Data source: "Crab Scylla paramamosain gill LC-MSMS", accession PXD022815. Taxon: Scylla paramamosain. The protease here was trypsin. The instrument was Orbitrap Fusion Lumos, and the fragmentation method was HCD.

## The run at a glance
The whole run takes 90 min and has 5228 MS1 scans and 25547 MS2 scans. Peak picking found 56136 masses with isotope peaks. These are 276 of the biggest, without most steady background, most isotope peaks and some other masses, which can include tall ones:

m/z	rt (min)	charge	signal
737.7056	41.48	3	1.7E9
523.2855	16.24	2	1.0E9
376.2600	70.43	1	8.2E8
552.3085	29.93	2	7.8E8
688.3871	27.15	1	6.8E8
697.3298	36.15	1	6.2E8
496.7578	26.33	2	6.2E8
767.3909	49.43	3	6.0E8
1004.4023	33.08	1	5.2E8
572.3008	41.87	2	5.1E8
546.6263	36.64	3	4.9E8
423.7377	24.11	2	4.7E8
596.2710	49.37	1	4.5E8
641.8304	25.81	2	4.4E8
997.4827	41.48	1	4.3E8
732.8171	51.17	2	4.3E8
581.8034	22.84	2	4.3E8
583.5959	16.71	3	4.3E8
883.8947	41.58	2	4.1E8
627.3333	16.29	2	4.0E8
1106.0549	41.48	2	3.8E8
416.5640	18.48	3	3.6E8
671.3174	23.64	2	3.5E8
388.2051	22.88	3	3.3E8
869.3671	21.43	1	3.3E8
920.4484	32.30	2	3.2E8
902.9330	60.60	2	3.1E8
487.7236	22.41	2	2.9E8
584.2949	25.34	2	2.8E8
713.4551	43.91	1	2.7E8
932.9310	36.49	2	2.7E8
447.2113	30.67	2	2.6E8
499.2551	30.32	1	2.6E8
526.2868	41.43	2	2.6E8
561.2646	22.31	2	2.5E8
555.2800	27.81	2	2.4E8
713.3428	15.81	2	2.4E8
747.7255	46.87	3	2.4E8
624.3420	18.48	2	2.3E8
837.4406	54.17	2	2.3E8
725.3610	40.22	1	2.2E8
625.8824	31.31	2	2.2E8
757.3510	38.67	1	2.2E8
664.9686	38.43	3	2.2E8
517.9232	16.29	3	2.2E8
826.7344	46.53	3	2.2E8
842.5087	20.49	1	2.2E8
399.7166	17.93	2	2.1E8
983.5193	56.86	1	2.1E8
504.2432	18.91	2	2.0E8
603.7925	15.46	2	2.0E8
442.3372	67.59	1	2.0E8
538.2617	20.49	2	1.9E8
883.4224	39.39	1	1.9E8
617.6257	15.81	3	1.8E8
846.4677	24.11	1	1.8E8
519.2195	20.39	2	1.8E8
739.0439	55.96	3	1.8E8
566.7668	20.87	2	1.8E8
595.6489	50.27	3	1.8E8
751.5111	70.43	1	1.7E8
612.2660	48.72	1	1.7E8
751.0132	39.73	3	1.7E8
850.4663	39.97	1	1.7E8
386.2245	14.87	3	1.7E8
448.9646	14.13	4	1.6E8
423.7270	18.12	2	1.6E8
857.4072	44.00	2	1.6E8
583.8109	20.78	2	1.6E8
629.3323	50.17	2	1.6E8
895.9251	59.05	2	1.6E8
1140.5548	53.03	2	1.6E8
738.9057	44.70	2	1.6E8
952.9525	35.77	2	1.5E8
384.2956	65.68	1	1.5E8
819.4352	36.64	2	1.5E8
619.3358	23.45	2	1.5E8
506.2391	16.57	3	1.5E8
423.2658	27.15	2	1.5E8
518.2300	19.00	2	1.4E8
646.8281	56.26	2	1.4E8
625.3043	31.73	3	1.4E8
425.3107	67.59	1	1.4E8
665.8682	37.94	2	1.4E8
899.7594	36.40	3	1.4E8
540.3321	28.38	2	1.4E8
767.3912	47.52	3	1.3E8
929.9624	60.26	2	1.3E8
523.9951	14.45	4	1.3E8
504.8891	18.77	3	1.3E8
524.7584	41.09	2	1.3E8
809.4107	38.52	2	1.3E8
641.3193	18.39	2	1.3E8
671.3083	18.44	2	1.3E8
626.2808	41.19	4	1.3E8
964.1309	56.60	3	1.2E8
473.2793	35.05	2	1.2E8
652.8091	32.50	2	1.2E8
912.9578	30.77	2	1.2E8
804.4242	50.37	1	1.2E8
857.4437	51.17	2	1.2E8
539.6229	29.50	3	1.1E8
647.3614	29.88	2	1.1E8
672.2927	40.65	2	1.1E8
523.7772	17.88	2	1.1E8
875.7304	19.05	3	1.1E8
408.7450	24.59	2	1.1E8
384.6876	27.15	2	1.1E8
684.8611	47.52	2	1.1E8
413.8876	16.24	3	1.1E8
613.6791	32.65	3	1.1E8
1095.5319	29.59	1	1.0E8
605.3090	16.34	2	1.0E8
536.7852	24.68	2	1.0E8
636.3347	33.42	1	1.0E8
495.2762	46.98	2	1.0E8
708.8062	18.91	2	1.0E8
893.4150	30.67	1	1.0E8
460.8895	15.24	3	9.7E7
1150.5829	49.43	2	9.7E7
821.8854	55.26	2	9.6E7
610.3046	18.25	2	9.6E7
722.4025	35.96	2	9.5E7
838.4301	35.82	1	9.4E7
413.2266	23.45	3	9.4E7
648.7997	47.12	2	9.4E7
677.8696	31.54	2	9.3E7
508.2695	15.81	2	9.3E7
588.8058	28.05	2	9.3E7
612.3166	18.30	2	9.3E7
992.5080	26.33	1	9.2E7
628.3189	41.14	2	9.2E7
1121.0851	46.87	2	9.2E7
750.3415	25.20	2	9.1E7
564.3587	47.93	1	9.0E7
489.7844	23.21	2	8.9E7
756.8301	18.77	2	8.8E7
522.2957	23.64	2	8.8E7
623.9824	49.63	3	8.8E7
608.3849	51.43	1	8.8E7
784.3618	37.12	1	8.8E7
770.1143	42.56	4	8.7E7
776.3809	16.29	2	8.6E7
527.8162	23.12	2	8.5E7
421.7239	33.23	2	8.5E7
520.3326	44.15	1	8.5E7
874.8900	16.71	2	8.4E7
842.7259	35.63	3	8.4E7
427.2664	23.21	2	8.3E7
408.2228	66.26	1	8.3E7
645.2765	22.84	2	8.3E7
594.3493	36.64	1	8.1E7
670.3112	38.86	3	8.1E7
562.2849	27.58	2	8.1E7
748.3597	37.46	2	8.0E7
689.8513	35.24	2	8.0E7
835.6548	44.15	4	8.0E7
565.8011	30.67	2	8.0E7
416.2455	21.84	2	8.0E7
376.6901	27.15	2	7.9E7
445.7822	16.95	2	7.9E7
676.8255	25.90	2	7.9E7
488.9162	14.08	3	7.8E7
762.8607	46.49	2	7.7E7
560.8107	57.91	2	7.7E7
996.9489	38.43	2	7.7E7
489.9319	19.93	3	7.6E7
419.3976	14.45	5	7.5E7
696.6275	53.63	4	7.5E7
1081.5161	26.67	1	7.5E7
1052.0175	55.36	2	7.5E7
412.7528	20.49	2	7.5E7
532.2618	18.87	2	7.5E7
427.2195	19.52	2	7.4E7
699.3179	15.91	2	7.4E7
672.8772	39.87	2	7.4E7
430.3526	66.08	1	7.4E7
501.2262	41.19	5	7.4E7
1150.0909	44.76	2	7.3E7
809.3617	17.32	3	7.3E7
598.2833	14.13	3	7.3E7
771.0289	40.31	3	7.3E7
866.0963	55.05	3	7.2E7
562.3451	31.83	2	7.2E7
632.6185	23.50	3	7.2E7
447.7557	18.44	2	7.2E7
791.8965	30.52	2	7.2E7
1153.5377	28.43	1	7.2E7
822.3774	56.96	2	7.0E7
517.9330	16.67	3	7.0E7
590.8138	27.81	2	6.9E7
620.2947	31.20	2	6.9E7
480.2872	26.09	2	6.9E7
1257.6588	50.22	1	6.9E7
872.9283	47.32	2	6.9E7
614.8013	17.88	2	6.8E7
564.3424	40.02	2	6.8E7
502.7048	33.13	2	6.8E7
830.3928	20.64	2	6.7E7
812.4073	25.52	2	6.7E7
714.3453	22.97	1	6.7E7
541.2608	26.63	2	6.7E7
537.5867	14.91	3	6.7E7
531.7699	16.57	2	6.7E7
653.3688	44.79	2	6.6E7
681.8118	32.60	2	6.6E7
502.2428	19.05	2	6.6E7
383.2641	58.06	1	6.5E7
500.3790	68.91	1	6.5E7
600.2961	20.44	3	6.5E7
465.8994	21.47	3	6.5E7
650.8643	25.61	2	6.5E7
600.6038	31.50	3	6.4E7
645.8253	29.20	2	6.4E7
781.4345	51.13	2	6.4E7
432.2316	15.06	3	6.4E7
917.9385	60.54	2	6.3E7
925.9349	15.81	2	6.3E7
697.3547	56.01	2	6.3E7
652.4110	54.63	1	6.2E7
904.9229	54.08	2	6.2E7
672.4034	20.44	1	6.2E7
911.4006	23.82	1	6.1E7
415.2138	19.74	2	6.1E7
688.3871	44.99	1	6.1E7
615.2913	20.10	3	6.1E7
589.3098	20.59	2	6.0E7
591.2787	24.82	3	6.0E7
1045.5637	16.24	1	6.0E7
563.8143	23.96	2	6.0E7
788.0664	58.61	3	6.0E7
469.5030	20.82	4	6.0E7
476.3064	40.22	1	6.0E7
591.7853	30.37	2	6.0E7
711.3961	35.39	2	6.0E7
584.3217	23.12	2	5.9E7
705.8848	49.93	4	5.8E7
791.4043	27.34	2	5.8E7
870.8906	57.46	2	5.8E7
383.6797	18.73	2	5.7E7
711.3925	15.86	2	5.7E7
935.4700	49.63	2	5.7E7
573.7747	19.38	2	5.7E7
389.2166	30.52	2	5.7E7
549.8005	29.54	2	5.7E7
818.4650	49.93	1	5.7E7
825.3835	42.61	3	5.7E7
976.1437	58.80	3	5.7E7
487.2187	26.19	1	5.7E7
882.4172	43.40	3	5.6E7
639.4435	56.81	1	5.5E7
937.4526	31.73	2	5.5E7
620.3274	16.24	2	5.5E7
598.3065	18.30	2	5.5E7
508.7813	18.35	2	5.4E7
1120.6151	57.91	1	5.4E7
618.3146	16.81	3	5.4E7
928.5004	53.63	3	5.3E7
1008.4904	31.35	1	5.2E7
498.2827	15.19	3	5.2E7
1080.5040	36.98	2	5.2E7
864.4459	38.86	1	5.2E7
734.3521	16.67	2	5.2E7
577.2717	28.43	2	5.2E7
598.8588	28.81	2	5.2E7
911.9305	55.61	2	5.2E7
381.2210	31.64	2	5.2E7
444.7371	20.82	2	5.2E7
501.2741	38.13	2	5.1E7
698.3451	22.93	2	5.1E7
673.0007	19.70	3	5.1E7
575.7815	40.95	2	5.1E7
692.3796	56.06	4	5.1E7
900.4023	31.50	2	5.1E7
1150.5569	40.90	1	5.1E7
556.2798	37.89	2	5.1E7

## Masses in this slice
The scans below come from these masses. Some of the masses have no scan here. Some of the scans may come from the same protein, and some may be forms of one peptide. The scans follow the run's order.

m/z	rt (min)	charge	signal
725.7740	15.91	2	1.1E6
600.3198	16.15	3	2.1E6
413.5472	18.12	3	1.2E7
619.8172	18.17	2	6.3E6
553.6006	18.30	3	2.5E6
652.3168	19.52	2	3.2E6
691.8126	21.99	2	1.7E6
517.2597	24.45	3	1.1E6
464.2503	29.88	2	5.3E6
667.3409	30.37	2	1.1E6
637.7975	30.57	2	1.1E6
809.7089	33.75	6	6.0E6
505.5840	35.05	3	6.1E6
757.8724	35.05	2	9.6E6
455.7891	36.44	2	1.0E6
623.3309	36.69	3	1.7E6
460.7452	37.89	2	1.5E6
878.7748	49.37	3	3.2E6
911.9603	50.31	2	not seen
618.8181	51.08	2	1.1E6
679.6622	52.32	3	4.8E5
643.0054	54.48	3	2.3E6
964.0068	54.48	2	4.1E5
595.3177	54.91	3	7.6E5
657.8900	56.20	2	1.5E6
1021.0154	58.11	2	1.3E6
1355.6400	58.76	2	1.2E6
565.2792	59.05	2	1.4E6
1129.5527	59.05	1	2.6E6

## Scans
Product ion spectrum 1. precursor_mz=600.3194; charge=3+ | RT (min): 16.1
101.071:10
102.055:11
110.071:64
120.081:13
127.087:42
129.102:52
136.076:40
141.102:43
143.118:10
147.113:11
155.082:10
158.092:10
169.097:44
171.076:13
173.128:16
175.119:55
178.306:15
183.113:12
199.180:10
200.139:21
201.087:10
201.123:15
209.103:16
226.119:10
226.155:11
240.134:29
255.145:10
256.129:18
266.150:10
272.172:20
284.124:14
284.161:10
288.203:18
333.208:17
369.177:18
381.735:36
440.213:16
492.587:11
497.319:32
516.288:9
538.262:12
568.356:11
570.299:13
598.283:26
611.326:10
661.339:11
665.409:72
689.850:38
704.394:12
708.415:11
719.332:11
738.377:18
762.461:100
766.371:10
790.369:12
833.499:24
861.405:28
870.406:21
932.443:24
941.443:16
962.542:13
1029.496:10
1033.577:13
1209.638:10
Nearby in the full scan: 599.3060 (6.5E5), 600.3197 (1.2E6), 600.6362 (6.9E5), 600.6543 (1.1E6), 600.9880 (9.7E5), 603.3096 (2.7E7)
What each peak is: y1+ 175.119; y2+ 272.172; y4+ 497.319; y5+ 568.356; y6+ 665.409; y6++ 333.208; y7+ 762.461; y7++ 381.735; y8+ 833.499; y9+ 962.542; y10+ 1033.577; b5+ 598.283; b7+ 766.371; y1-NH3+ 158.092; y2-NH3+ 255.145; b2-NH3+ 284.124; a7+ 738.377; internal APA 240.134; internal PAP 266.150; internal PAAE 369.177; internal PAAEA 440.213; imm(E) 102.055
Interpretation: K[Carbamyl]EEPAPAAEAPPAPKPR, probability 0.25 or [Carbamyl]-KEEPAPAAEAPPAPKPR, probability 0.15
Positional isomers that this scan does not fully resolve.

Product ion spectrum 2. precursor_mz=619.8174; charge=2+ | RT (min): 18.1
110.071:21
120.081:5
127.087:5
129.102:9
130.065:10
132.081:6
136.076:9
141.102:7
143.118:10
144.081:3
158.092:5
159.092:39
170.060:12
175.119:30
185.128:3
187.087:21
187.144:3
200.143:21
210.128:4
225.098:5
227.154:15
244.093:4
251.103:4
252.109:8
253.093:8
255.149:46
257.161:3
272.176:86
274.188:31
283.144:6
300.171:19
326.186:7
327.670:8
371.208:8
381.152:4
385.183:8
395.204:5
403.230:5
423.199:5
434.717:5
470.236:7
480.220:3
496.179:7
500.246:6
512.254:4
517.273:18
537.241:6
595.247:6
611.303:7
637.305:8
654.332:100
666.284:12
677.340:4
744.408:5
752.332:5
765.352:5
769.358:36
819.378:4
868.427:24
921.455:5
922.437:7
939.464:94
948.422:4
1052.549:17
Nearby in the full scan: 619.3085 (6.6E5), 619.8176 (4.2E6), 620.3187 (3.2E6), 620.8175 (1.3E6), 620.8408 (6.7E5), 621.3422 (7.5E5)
What each peak is: y1+ 175.119; y2+ 274.188; y3+ 403.230; y4+ 517.273; y5+ 654.332; y5++ 327.670; y6+ 769.358; y6++ 385.183; y7+ 868.427; y7++ 434.717; y8+ 939.464; y8++ 470.236; y9+ 1052.549; b2+ 300.171; b3+ 371.208; y1-NH3+ 158.092; y2-NH3+ 257.161; y4-NH3+ 500.246; y5-NH3+ 637.305; y6-NH3+ 752.332; y8-H2O+ 921.455; y8-NH3+ 922.437; b7-NH3+ 819.378; b8-NH3+ 948.422; a2+ 272.176; prec-NH3++ 611.303; internal IA 185.128; internal DH-CO 225.098; internal NE 244.093; internal HN 252.109; internal DH 253.093; internal HNE 381.152; internal AVDH 423.199; internal HNEV 480.220; internal DHNE 496.179; imm(H) 110.071; imm(W) 159.092
Interpretation: WIAVDHNEVR, probability 0.99

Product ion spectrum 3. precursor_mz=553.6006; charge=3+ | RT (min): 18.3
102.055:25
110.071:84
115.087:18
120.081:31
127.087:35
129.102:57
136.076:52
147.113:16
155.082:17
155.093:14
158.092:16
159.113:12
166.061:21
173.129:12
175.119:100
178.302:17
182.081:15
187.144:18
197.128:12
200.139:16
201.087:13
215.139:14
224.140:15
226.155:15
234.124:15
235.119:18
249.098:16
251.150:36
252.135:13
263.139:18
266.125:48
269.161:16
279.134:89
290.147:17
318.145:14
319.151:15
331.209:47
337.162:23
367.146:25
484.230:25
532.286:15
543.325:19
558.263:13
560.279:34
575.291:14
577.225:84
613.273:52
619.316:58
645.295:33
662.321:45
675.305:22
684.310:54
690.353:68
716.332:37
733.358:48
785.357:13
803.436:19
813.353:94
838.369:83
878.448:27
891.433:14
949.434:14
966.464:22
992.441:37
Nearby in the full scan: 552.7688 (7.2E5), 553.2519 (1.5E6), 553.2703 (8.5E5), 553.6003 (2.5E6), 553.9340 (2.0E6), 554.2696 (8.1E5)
What each peak is: -
Interpretation: unassigned

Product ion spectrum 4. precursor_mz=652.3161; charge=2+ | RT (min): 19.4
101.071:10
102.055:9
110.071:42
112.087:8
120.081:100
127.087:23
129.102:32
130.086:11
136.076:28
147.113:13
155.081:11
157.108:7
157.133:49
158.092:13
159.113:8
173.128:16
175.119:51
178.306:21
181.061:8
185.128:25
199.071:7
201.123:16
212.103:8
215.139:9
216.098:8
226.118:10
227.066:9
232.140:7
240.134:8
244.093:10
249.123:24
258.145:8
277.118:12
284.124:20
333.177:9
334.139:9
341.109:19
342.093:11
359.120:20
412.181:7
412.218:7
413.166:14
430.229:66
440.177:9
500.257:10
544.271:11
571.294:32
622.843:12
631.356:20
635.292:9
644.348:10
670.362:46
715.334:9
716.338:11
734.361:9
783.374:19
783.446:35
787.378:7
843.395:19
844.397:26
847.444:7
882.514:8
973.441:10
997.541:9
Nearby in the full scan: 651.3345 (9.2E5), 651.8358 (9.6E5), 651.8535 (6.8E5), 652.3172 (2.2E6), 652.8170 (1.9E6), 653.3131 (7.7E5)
What each peak is: y1+ 147.113; y3+ 333.177; y4+ 430.229; y5+ 544.271; y7+ 715.334; y9+ 843.395; b2+ 185.128; y1-H2O+ 129.102; y1-NH3+ 130.086; y2-H2O+ 258.145; y4-H2O+ 412.218; a2+ 157.133; internal PGE 284.124; internal FEG 334.139; imm(E) 102.055; imm(F) 120.081
Interpretation: ALFEGAGNNPGEK, probability 0.99

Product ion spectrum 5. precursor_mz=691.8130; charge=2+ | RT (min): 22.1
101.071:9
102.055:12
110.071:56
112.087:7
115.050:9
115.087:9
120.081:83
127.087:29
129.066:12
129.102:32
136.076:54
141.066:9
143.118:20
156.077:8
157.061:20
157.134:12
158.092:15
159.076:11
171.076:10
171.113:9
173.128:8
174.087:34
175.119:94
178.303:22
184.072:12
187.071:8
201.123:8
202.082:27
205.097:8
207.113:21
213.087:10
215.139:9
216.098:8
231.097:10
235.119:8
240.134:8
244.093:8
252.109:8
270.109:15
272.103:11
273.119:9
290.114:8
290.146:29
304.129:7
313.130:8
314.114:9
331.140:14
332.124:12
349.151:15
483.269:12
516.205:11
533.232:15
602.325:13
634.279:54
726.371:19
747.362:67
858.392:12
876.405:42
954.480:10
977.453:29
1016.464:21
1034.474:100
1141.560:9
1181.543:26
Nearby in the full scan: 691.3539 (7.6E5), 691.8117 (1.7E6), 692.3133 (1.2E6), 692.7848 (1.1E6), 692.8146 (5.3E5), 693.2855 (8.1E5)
What each peak is: y1+ 175.119; y2+ 290.146; y4+ 533.232; y5+ 634.279; y6+ 747.362; y7+ 876.405; y8+ 977.453; y9+ 1034.474; y10+ 1181.543; b2+ 202.082; b3+ 349.151; y1-NH3+ 158.092; y2-NH3+ 273.119; y4-NH3+ 516.205; y7-H2O+ 858.392; y9-H2O+ 1016.464; b2-H2O+ 184.072; b3-H2O+ 331.140; b3-NH3+ 332.124; a2+ 174.087; internal GT-H2O 141.066; internal GT 159.076; internal FG 205.097; internal TE-H2O 213.087; internal LT 215.139; internal TN 216.098; internal TE 231.097; internal NE 244.093; imm(E) 102.055; imm(R-NH3) 112.087; imm(F) 120.081
Interpretation: NSFGTELTNEDR, probability 0.99

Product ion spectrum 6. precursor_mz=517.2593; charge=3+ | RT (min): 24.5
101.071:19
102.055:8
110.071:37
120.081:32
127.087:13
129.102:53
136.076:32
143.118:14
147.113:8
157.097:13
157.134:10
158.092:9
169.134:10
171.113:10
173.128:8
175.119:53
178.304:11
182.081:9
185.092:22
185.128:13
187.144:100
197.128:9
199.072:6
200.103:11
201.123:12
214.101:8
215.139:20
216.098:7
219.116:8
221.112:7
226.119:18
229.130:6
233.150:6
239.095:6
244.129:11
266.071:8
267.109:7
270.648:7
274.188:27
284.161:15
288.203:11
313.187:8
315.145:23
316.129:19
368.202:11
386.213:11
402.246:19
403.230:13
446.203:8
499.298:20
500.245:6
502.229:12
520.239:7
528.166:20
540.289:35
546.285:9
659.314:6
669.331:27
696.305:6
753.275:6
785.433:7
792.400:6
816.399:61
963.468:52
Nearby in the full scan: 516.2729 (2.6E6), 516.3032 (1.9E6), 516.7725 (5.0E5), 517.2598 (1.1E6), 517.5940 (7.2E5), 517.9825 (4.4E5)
What each peak is: y1+ 175.119; y2+ 274.188; y3+ 403.230; y4+ 540.289; y4++ 270.648; y5+ 669.331; y6+ 816.399; y7+ 963.468; y8++ 546.285; b2+ 215.139; y1-NH3+ 158.092; y10-H2O++ 659.314; b2-H2O+ 197.128; a2+ 187.144; internal DK 244.129; internal EH 267.109; internal EDKF 520.239; imm(E) 102.055; imm(H) 110.071; imm(F) 120.081
Interpretation: TLEDKFFEHEVR, probability 0.99

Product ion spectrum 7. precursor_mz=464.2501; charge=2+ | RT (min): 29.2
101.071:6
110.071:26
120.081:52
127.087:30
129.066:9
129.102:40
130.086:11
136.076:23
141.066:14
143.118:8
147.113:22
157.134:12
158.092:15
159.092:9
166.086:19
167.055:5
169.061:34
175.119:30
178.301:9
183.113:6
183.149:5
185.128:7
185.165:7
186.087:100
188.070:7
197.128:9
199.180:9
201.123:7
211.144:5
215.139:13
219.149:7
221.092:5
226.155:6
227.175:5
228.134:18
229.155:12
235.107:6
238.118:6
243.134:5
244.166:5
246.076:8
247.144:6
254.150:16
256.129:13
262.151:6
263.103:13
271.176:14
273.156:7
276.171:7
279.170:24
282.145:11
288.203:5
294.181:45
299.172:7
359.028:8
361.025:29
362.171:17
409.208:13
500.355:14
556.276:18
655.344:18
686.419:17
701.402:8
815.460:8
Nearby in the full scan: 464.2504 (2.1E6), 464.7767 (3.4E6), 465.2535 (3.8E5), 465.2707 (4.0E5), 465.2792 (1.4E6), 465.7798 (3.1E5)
What each peak is: y1+ 147.113; y2+ 294.181; y3+ 409.208; y4+ 556.276; y5+ 655.344; b2+ 273.156; y1-H2O+ 129.102; y1-NH3+ 130.086; y2-H2O+ 276.171; b2-NH3+ 256.129; internal VFD 362.171; imm(F) 120.081
Interpretation: TK[Carbamyl]VFDFK, probability 0.85

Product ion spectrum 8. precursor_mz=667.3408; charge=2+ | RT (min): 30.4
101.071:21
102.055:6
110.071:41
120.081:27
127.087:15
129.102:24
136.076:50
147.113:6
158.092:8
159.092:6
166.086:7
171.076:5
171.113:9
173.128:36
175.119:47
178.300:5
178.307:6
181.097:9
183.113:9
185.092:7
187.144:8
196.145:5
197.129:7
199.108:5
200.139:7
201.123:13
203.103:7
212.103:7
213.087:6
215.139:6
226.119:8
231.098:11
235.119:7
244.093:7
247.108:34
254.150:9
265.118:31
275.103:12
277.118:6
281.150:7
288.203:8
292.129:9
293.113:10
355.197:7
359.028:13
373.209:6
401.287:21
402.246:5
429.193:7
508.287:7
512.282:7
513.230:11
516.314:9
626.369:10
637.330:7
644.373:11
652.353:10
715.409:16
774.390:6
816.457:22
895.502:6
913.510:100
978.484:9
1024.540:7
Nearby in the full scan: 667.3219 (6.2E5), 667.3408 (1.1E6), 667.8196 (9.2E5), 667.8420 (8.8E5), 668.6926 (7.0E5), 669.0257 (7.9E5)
What each peak is: y1+ 175.119; y2+ 288.203; y3+ 401.287; y4+ 516.314; y5+ 644.373; y6+ 715.409; y7+ 816.457; y8+ 913.510; b2+ 293.113; y1-NH3+ 158.092; y8-H2O+ 895.502; y9-NH3+ 1024.540; y9-H2O++ 512.282; b2-H2O+ 275.103; a1+ 102.055; a2+ 265.118; internal PT-CO 171.113; internal PT-H2O 181.097; internal PT 199.108; internal QP 226.119; internal QD 244.093; internal YQ 292.129; internal PTAQD 513.230; imm(Q) 101.071; imm(Y) 136.076
Interpretation: EYQPTAQDILR, probability 0.99

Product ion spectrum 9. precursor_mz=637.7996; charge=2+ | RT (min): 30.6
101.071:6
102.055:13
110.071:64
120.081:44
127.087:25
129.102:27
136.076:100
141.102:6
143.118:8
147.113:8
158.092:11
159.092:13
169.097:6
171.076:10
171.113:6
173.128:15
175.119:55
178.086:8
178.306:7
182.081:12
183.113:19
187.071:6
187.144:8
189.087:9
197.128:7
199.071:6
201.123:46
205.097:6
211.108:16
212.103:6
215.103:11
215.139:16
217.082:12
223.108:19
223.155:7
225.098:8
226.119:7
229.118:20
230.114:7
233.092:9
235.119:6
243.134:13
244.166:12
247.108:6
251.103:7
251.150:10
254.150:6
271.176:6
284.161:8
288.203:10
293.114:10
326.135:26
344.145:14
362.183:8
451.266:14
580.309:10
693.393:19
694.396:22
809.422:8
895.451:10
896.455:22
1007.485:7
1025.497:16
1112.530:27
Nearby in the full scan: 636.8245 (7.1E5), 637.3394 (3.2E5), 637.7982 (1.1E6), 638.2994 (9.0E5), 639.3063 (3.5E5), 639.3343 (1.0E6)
What each peak is: y1+ 175.119; y2+ 288.203; y3+ 451.266; y4+ 580.309; y5+ 693.393; y7+ 895.451; b2+ 251.103; y1-NH3+ 158.092; y2-NH3+ 271.176; b2-H2O+ 233.092; a2+ 223.108; imm(E) 102.055; imm(Y) 136.076
Interpretation: YSESDIEYLR, probability 0.99

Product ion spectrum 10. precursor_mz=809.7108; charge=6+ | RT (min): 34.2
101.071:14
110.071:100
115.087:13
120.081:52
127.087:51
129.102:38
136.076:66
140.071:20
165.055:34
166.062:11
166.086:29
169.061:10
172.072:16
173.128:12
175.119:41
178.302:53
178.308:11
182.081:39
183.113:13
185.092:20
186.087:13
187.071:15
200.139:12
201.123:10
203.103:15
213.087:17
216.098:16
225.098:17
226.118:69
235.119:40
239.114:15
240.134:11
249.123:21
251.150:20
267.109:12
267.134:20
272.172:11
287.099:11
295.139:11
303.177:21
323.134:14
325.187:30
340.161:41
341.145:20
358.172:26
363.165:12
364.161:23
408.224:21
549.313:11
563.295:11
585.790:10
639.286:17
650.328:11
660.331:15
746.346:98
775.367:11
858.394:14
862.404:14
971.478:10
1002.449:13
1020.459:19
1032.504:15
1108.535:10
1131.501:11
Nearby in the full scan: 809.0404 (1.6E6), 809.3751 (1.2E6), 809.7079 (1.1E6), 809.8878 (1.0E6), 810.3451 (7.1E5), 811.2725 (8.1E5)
What each peak is: -
Interpretation: no peptide assigned

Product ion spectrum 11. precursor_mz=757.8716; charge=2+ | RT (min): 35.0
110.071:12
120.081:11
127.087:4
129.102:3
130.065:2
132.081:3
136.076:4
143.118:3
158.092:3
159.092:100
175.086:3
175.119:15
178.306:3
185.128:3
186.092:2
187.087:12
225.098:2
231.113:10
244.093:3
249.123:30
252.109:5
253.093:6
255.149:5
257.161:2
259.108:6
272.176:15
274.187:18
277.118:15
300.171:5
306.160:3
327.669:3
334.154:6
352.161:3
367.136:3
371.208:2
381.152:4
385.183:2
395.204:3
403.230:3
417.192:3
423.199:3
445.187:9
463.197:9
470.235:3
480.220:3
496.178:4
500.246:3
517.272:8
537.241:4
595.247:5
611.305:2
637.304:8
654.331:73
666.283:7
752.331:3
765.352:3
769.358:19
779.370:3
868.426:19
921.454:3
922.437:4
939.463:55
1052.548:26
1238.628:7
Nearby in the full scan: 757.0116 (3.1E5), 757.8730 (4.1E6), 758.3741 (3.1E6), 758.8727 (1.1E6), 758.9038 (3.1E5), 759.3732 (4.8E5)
Against scan 2, this peptide measures about 276.11 Da heavier. The peaks in common include that scan's y4+, y5+, y6+, y6++, y7+, y8+, y8++ and y9+.
What each peak is: y1+ 175.119; y2+ 274.187; y3+ 403.230; y4+ 517.272; y5+ 654.331; y6+ 769.358; y6++ 385.183; y7+ 868.426; y8+ 939.463; y8++ 470.235; y9+ 1052.548; y10+ 1238.628; b2+ 277.118; b3+ 463.197; y1-NH3+ 158.092; y2-NH3+ 257.161; y4-NH3+ 500.246; y5-NH3+ 637.304; y6-NH3+ 752.331; y8-H2O+ 921.454; y8-NH3+ 922.437; y10-NH3++ 611.305; b2-H2O+ 259.108; b3-H2O+ 445.187; a2+ 249.123; internal IA 185.128; internal DH-CO 225.098; internal NE 244.093; internal HN 252.109; internal DH 253.093; internal WI-CO 272.176; internal WI 300.171; internal FW-CO 306.160; internal FW 334.154; internal VDH 352.161; internal DHN 367.136; internal WIA 371.208; internal HNE 381.152; internal AVDH 423.199; internal HNEV 480.220; internal DHNE 496.178; imm(H) 110.071; imm(F) 120.081; imm(W) 159.092
Interpretation: EFWIAVDHNEVR, probability 0.99

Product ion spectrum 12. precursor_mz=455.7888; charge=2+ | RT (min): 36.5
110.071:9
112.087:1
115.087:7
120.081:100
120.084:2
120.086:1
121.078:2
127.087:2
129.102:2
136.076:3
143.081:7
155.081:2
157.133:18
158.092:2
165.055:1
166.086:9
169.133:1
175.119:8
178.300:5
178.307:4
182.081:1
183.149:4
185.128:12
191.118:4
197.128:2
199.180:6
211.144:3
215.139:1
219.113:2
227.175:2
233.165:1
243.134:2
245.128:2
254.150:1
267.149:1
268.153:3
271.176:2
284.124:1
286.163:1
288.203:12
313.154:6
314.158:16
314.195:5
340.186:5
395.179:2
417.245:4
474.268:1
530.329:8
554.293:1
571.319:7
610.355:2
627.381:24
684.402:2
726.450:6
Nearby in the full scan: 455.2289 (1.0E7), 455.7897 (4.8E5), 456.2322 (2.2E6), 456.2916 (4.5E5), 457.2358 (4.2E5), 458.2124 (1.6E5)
What each peak is: y1+ 175.119; y2+ 288.203; y3+ 417.245; y4+ 530.329; y5+ 627.381; y5++ 314.195; y6+ 726.450; b2+ 185.128; y1-NH3+ 158.092; y2-NH3+ 271.176; y5-NH3+ 610.355; a2+ 157.133; internal PLE 340.186; imm(R-NH3) 112.087
Interpretation: AIVPLEIR, probability 0.99

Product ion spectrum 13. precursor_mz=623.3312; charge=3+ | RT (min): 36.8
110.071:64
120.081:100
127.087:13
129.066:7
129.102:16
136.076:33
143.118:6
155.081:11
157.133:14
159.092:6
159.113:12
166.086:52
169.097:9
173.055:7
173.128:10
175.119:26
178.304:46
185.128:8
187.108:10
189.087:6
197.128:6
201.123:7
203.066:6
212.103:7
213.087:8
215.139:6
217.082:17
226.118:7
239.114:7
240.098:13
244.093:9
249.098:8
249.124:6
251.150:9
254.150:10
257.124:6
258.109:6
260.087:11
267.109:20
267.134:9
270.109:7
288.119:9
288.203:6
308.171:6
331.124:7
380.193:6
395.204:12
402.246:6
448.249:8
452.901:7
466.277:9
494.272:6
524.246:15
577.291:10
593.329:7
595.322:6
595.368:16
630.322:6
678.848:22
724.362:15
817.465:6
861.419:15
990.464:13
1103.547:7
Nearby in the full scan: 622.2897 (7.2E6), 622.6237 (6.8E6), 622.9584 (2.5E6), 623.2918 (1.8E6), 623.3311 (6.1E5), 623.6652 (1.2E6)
What each peak is: y3++ 159.113; y11+ 1103.547; y12++ 630.322; y1-H2O+ 129.102
Interpretation: QIRPGGRPSIDGDAMGLK, probability 0.60

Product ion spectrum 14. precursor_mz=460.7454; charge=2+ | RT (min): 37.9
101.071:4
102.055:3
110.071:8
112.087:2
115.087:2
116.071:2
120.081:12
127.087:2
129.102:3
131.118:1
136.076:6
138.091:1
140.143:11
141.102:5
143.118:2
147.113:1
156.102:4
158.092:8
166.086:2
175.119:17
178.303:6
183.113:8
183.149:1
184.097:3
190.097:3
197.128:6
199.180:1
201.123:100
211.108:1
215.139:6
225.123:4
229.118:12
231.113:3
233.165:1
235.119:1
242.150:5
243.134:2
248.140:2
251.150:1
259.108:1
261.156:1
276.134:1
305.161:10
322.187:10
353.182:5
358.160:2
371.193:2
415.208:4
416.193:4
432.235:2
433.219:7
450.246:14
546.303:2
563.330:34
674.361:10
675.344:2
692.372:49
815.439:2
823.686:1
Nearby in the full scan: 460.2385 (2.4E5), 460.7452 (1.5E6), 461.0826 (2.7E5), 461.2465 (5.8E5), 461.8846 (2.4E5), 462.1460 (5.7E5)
What each peak is: y1+ 175.119; y2+ 322.187; y3+ 450.246; y4+ 563.330; y5+ 692.372; b2+ 229.118; b3+ 358.160; y1-NH3+ 158.092; y2-NH3+ 305.161; y3-H2O+ 432.235; y3-NH3+ 433.219; y4-NH3+ 546.303; y5-H2O+ 674.361; y5-NH3+ 675.344; b2-H2O+ 211.108; a2+ 201.123; internal LE-CO 215.139; internal LE-H2O 225.123; internal LQ 242.150; internal LE 243.134; internal QF-CO 248.140; internal QF 276.134; internal ELQ-H2O 353.182; internal ELQ 371.193; imm(Q) 101.071; imm(E) 102.055; imm(R-NH3) 112.087; imm(F) 120.081
Interpretation: DLELQFR, probability 0.85

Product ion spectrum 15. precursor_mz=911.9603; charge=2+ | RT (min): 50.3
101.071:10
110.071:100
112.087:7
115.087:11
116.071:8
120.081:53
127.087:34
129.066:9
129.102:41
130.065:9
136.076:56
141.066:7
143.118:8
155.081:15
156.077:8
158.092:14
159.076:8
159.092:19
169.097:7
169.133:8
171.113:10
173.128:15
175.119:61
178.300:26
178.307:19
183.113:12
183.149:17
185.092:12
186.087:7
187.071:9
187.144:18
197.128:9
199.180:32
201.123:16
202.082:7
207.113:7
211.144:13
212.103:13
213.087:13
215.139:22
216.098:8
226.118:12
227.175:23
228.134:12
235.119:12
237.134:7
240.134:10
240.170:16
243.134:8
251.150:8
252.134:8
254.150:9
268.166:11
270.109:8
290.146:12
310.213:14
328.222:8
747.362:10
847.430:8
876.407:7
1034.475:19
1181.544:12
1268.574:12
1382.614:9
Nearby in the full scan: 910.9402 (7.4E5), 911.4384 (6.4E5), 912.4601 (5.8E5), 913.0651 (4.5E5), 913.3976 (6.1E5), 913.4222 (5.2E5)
Compared with scan 5, this peptide measures about 440.29 Da heavier. Recurring here: scan 5's y1+, y2+, y6+, y7+, y9+ and y10+.
What each peak is: y1+ 175.119; y2+ 290.146; y6+ 747.362; y7+ 876.407; y9+ 1034.475; y10+ 1181.544; y11+ 1268.574; y12+ 1382.614; b2+ 227.175; b3+ 328.222; y1-NH3+ 158.092; b3-H2O+ 310.213; a2+ 199.180; imm(R-NH3) 112.087; imm(F) 120.081
Interpretation: IITLNSFGTELTNEDR, probability 0.99

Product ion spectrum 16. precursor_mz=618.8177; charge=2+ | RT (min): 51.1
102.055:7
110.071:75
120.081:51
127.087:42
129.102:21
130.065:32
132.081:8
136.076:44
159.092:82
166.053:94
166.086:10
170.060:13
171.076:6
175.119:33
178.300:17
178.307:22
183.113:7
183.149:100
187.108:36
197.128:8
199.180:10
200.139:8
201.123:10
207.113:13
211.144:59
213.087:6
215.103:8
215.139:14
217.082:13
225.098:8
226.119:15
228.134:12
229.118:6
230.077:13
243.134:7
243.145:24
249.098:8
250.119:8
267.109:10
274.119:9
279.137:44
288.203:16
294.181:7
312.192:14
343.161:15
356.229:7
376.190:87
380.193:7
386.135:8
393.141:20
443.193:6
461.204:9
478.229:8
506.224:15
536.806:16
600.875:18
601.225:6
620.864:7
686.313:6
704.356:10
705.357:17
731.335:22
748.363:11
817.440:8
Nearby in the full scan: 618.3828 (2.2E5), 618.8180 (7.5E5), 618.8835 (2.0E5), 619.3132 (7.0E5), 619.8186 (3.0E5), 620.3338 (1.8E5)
What each peak is: y1+ 166.053; y2+ 279.137; y3+ 376.190; b2+ 243.145; b3+ 356.229; b6+ 748.363; y1-CH4SO+ 102.055; y2-CH4SO+ 215.139; y3-CH4SO+ 312.192; b2-NH3+ 226.119; b6-NH3+ 731.335; internal IDN 343.161; internal DNY 393.141; internal IDNY 506.224; imm(Y) 136.076
Interpretation: AK[Carbamyl]IDNYIPIM[Oxidation], probability 0.90

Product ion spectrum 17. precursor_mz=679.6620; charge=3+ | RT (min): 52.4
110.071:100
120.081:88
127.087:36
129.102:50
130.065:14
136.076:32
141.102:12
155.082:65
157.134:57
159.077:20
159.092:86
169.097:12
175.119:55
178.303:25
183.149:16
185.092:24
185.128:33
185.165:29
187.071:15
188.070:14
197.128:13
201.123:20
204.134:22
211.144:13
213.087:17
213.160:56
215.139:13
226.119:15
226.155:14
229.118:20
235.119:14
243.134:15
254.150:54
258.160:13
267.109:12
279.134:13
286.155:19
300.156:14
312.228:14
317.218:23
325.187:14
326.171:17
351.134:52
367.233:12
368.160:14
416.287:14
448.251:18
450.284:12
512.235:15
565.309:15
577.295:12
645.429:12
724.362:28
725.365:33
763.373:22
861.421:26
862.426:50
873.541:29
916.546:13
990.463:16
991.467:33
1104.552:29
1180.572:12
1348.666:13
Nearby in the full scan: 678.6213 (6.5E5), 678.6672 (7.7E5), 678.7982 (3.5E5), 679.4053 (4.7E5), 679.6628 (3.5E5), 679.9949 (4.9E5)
What each peak is: y1+ 175.119; y3+ 450.284; y4+ 565.309; y13++ 763.373; b2+ 213.087; b3+ 326.171; b5+ 512.235; y10-CH4SO+ 1180.572; y12-CH4SO+ 1348.666; a2+ 185.092; imm(F) 120.081
Interpretation: DPLDALPAGNFVM[Oxidation]DDFKR, probability 0.90

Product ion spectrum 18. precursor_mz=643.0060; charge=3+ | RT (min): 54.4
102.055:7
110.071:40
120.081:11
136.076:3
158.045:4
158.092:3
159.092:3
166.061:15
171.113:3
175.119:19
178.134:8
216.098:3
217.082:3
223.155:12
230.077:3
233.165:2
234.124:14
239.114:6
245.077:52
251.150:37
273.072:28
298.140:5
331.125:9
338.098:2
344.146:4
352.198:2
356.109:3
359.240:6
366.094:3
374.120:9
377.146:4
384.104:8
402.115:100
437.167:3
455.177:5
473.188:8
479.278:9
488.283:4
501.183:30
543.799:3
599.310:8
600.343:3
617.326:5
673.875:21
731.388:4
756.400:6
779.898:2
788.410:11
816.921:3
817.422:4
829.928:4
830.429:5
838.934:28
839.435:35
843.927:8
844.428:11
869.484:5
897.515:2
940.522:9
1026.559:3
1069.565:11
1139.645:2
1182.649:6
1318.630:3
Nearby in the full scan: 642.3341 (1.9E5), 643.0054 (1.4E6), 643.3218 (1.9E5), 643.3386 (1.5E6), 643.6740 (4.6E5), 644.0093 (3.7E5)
What each peak is: y1+ 175.119; y3+ 359.240; y4+ 488.283; y5+ 617.326; y8++ 479.278; y9++ 543.799; y10++ 600.343; y11++ 673.875; y12++ 731.388; y13++ 788.410; y14++ 838.934; b2+ 251.150; b3+ 352.198; y1-NH3+ 158.092; y5-H2O+ 599.310; y6-NH3+ 756.400; y7-NH3+ 869.484; y8-NH3+ 940.522; y9-NH3+ 1069.565; y10-NH3+ 1182.649; y13-NH3++ 779.898; y14-H2O++ 829.928; a2+ 223.155; internal TND 331.125; internal NDF 377.146; imm(E) 102.055; imm(H) 110.071; imm(F) 120.081; y14-H2O++ M+1 830.429; y14++ M+1 839.435
Interpretation: LHTNDFLEAIREELAR, probability 0.99

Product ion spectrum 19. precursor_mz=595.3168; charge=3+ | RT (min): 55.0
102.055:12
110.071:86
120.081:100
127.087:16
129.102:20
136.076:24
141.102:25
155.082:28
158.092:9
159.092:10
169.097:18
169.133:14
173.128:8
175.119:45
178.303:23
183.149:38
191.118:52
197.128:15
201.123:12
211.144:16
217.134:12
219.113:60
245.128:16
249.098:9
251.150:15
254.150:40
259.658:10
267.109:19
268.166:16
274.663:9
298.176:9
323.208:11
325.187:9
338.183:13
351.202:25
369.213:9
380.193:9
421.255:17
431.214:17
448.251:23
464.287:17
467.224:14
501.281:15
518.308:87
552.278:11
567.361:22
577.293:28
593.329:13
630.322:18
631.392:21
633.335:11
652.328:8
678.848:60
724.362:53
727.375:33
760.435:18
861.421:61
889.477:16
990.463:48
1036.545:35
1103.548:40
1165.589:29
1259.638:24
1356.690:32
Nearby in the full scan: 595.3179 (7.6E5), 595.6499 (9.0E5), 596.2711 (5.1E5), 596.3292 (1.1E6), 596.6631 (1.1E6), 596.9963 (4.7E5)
What each peak is: y1+ 175.119; y3+ 421.255; y4+ 518.308; y4++ 259.658; y5+ 631.392; y6+ 760.435; y7+ 889.477; y8+ 1036.545; y9+ 1165.589; b2+ 169.097; b4+ 369.213; y1-NH3+ 158.092; y4-NH3+ 501.281; b4-H2O+ 351.202; b5-H2O+ 464.287; a2+ 141.102; internal PIS 298.176; internal SLH 338.183; internal LHE 380.193; internal SLHE 467.224; imm(E) 102.055; imm(H) 110.071; imm(F) 120.081
Interpretation: APISLHEFEELPFVR, probability 0.99

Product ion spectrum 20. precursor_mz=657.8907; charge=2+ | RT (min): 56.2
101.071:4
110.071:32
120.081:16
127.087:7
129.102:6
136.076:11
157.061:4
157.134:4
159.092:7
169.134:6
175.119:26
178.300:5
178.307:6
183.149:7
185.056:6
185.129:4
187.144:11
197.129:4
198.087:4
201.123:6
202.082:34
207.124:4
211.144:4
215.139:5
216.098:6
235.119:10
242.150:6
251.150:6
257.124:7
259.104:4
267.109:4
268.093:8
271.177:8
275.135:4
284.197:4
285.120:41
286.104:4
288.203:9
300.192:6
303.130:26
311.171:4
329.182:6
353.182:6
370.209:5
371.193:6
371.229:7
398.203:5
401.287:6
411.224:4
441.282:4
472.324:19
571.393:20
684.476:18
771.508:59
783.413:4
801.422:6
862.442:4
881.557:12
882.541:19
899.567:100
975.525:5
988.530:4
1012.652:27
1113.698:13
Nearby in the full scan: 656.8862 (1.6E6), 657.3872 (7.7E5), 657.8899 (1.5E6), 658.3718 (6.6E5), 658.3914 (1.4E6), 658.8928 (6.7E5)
What each peak is: y1+ 175.119; y2+ 288.203; y3+ 401.287; y4+ 472.324; y5+ 571.393; y6+ 684.476; y7+ 771.508; y8+ 899.567; y9+ 1012.652; y10+ 1113.698; b2+ 202.082; b3+ 303.130; y2-NH3+ 271.177; y8-H2O+ 881.557; y8-NH3+ 882.541; y8-H2O++ 441.282; b2-NH3+ 185.056; b3-H2O+ 285.120; b3-NH3+ 286.104; b4-H2O+ 398.203; a3+ 275.135; internal AI-CO 157.134; internal AI 185.129; internal TI-CO 187.144; internal TI-H2O 197.129; internal NT-H2O 198.087; internal SL 201.123; internal TI 215.139; internal NT 216.098; internal IQ 242.150; internal LVA 284.197; internal SLV 300.192; internal NTI-H2O 311.171; internal NTI 329.182; internal SLVA 371.229; imm(Q) 101.071
Interpretation: SNTIQSLVAILR, probability 0.99

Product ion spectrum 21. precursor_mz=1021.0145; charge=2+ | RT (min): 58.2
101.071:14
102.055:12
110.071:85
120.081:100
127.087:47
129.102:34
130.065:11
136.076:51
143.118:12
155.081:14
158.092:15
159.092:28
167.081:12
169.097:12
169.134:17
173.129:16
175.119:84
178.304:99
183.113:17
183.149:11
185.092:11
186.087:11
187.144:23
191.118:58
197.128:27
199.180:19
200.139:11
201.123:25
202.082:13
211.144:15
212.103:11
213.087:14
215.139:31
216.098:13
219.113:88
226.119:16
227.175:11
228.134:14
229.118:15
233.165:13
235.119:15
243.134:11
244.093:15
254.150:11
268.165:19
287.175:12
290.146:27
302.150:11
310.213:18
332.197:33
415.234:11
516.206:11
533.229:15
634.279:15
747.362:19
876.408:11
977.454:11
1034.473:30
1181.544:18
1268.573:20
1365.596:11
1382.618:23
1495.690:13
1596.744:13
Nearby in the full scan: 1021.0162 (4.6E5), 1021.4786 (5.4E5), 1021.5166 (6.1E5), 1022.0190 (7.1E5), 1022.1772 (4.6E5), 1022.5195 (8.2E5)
Compared with scan 15, this peptide measures about 218.11 Da heavier. Shared peaks include scan 15's y1+, y2+, y6+, y7+, y9+, y10+, y11+ and y12+.
What each peak is: y1+ 175.119; y2+ 290.146; y4+ 533.229; y5+ 634.279; y6+ 747.362; y7+ 876.408; y8+ 977.454; y9+ 1034.473; y10+ 1181.544; y11+ 1268.573; y12+ 1382.618; y13+ 1495.690; y14+ 1596.744; b2+ 219.113; b3+ 332.197; y1-NH3+ 158.092; y4-NH3+ 516.206; y12-NH3+ 1365.596; a2+ 191.118; internal IT-CO 187.144; internal IT-H2O 197.128; internal II-CO 199.180; internal LN-CO 200.139; internal NS 202.082; internal IT 215.139; internal TN 216.098; internal II 227.175; internal LN 228.134; internal EL 243.134; internal NE 244.093; imm(E) 102.055; imm(F) 120.081
Interpretation: AFIITLNSFGTELTNEDR, probability 0.99

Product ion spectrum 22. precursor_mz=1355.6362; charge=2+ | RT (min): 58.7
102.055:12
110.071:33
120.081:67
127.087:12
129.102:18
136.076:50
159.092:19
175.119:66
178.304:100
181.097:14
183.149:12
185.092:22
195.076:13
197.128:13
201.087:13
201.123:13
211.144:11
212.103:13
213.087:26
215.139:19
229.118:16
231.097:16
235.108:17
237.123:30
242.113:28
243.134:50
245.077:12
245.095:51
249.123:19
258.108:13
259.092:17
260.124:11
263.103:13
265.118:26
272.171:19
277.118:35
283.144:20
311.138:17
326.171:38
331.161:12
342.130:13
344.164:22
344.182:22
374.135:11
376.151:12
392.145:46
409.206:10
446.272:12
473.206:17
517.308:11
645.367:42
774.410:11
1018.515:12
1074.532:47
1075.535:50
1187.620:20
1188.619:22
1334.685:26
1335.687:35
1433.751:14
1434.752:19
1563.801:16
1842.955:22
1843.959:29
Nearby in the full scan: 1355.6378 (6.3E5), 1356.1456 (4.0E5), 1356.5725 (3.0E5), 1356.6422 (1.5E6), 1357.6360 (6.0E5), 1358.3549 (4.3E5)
What each peak is: y1+ 175.119; y4+ 446.272; y5+ 517.308; y7+ 645.367; y8+ 774.410; y11+ 1074.532; y12+ 1187.620; y13+ 1334.685; y14+ 1433.751; b3+ 260.124; b4+ 331.161; b2-H2O+ 185.092; b3-H2O+ 242.113; internal GAE 258.108; internal PM[Oxidation]V 344.164; internal M[Oxidation]VE 376.151; internal PM[Oxidation]VE 473.206; imm(E) 102.055; imm(F) 120.081; imm(W) 159.092; y11+ M+1 1075.535; y12+ M+1 1188.619; y13+ M+1 1335.687; y14+ M+1 1434.752
Interpretation: TTGAEETDPM[Oxidation]VEVFIGGWEGAASAIR, probability 0.85

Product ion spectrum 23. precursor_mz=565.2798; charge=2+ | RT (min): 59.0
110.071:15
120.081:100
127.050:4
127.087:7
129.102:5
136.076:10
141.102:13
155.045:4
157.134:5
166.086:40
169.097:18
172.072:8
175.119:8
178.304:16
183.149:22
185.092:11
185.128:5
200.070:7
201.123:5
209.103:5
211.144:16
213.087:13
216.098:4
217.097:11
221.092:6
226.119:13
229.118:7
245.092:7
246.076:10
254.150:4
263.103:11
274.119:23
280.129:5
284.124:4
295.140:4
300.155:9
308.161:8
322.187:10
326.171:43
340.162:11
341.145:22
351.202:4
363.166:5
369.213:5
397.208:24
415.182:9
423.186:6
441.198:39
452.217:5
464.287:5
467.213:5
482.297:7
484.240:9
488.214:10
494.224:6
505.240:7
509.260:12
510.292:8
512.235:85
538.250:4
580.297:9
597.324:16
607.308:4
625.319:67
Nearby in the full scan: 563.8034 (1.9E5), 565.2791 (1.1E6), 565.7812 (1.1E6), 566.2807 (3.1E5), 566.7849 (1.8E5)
Relative to scan 17, this peptide measures about 907.42 Da lighter. Shared peaks include scan 17's b2+, b3+ and b5+.
What each peak is: y1+ 166.086; y2+ 280.129; y5+ 505.240; b2+ 213.087; b3+ 326.171; b4+ 441.198; b5+ 512.235; b6+ 625.319; y2-NH3+ 263.103; y5-NH3+ 488.214; b3-H2O+ 308.161; b4-H2O+ 423.186; b5-H2O+ 494.224; b6-H2O+ 607.308; a2+ 185.092; a5+ 484.240; a6+ 597.324; internal PA-CO 141.102; internal AL-CO 157.134; internal PA 169.097; internal GN 172.072; internal PL-CO 183.149; internal AL 185.128; internal LD-CO 201.123; internal PL 211.144; internal PAG 226.119; internal LD 229.118; internal LDA 300.155; internal PAGN 340.162; internal PLDA 397.208; internal PLDAL 510.292; imm(F) 120.081
Interpretation: DPLDALPAGNF, probability 0.99

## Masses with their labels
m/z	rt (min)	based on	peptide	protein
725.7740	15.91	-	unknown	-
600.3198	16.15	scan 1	K[Carbamyl]EEPAPAAEAPPAPKPR (only a guess)	Elongation factor 1-gamma (A0AAW0UEW4), if the peptide is right
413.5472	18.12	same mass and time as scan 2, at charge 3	WIAVDHNEVR	Farnesoic acid O-methyl transferase domain-containing protein (A0AAW0U204)
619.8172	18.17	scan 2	WIAVDHNEVR	Farnesoic acid O-methyl transferase domain-containing protein (A0AAW0U204)
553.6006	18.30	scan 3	unknown	-
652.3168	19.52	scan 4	ALFEGAGNNPGEK	Vacuolar ATP synthase subunit d 1-like protein (D2DSL1)
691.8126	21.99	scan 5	NSFGTELTNEDR	Vacuolar ATP synthase subunit d 1-like protein (D2DSL1)
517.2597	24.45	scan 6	TLEDKFFEHEVR	Vacuolar ATP synthase subunit d 1-like protein (D2DSL1)
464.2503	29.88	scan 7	TK[Carbamyl]VFDFK	Isocitrate dehydrogenase [NADP] (A0AAW0TS96)
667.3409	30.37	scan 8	EYQPTAQDILR	Guanine nucleotide-binding protein G(O) subunit alpha (A0AAW0TQV9)
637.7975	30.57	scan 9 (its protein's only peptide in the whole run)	YSESDIEYLR	Nicotinate phosphoribosyltransferase (A0AAW0UMB2) (rests on one peptide)
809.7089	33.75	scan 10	unknown	-
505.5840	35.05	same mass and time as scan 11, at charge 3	EFWIAVDHNEVR	Farnesoic acid O-methyl transferase domain-containing protein (A0AAW0U204)
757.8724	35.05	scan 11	EFWIAVDHNEVR	Farnesoic acid O-methyl transferase domain-containing protein (A0AAW0U204)
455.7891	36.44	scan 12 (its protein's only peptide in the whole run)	AIVPLEIR	Transcription elongation regulator 1 (A0AAW0SZR9) (rests on one peptide)
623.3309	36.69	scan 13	QIRPGGRPSIDGDAMGLK (uncertain)	LIM zinc-binding domain-containing protein (A0AAW0UCR7), if the peptide is right
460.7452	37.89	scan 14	DLELQFR	LIM zinc-binding domain-containing protein (A0AAW0UCR7)
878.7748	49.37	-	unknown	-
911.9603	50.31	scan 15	IITLNSFGTELTNEDR	Vacuolar ATP synthase subunit d 1-like protein (D2DSL1)
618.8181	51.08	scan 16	AK[Carbamyl]IDNYIPIM[Oxidation]	Vacuolar ATP synthase subunit d 1-like protein (D2DSL1)
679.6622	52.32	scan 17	DPLDALPAGNFVM[Oxidation]DDFKR	Elongation factor 1-gamma (A0AAW0UEW4)
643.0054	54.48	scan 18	LHTNDFLEAIREELAR	Isocitrate dehydrogenase [NADP] (A0AAW0TS96)
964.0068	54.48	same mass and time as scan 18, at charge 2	LHTNDFLEAIREELAR	Isocitrate dehydrogenase [NADP] (A0AAW0TS96)
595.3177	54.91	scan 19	APISLHEFEELPFVR	LIM zinc-binding domain-containing protein (A0AAW0UCR7)
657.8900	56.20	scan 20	SNTIQSLVAILR	Guanine nucleotide-binding protein G(O) subunit alpha (A0AAW0TQV9)
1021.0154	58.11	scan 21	AFIITLNSFGTELTNEDR	Vacuolar ATP synthase subunit d 1-like protein (D2DSL1)
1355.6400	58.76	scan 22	TTGAEETDPM[Oxidation]VEVFIGGWEGAASAIR	Farnesoic acid O-methyl transferase domain-containing protein (A0AAW0U204)
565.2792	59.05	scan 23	DPLDALPAGNF	Elongation factor 1-gamma (A0AAW0UEW4)
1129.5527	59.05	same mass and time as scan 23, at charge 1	DPLDALPAGNF	Elongation factor 1-gamma (A0AAW0UEW4)

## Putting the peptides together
- Scans 2, 11 and 22: 3 peptides of Farnesoic acid O-methyl transferase domain-containing protein (O3P69_006793, A0AAW0U204). These scans cover residues 41-66 and 89-100 of its 280 residues.
- Scans 4, 5, 6, 15, 16 and 21: 6 peptides of Vacuolar ATP synthase subunit d 1-like protein (D2DSL1). These scans cover residues 15-32, 71-95 and 137-146 of its 146 residues.
- Scans 7 and 18: 2 peptides of Isocitrate dehydrogenase [NADP] (O3P69_013028, A0AAW0TS96). These scans cover residues 207-213 and 432-447 of its 450 residues.
- Scans 8 and 20: 2 peptides of Guanine nucleotide-binding protein G(O) subunit alpha (O3P69_020790, A0AAW0TQV9). These scans cover residues 75-86 and 167-177 of its 354 residues.
- Scans 14 and 19: 2 peptides of LIM zinc-binding domain-containing protein (O3P69_004616, A0AAW0UCR7). These scans cover residues 540-554 and 717-723 of its 807 residues. Scan 13 may belong here too.
- Scans 17 and 23: 2 peptides of Elongation factor 1-gamma (O3P69_004914, A0AAW0UEW4). These scans cover residues 270-287 of its 427 residues. Scan 1 may belong here too.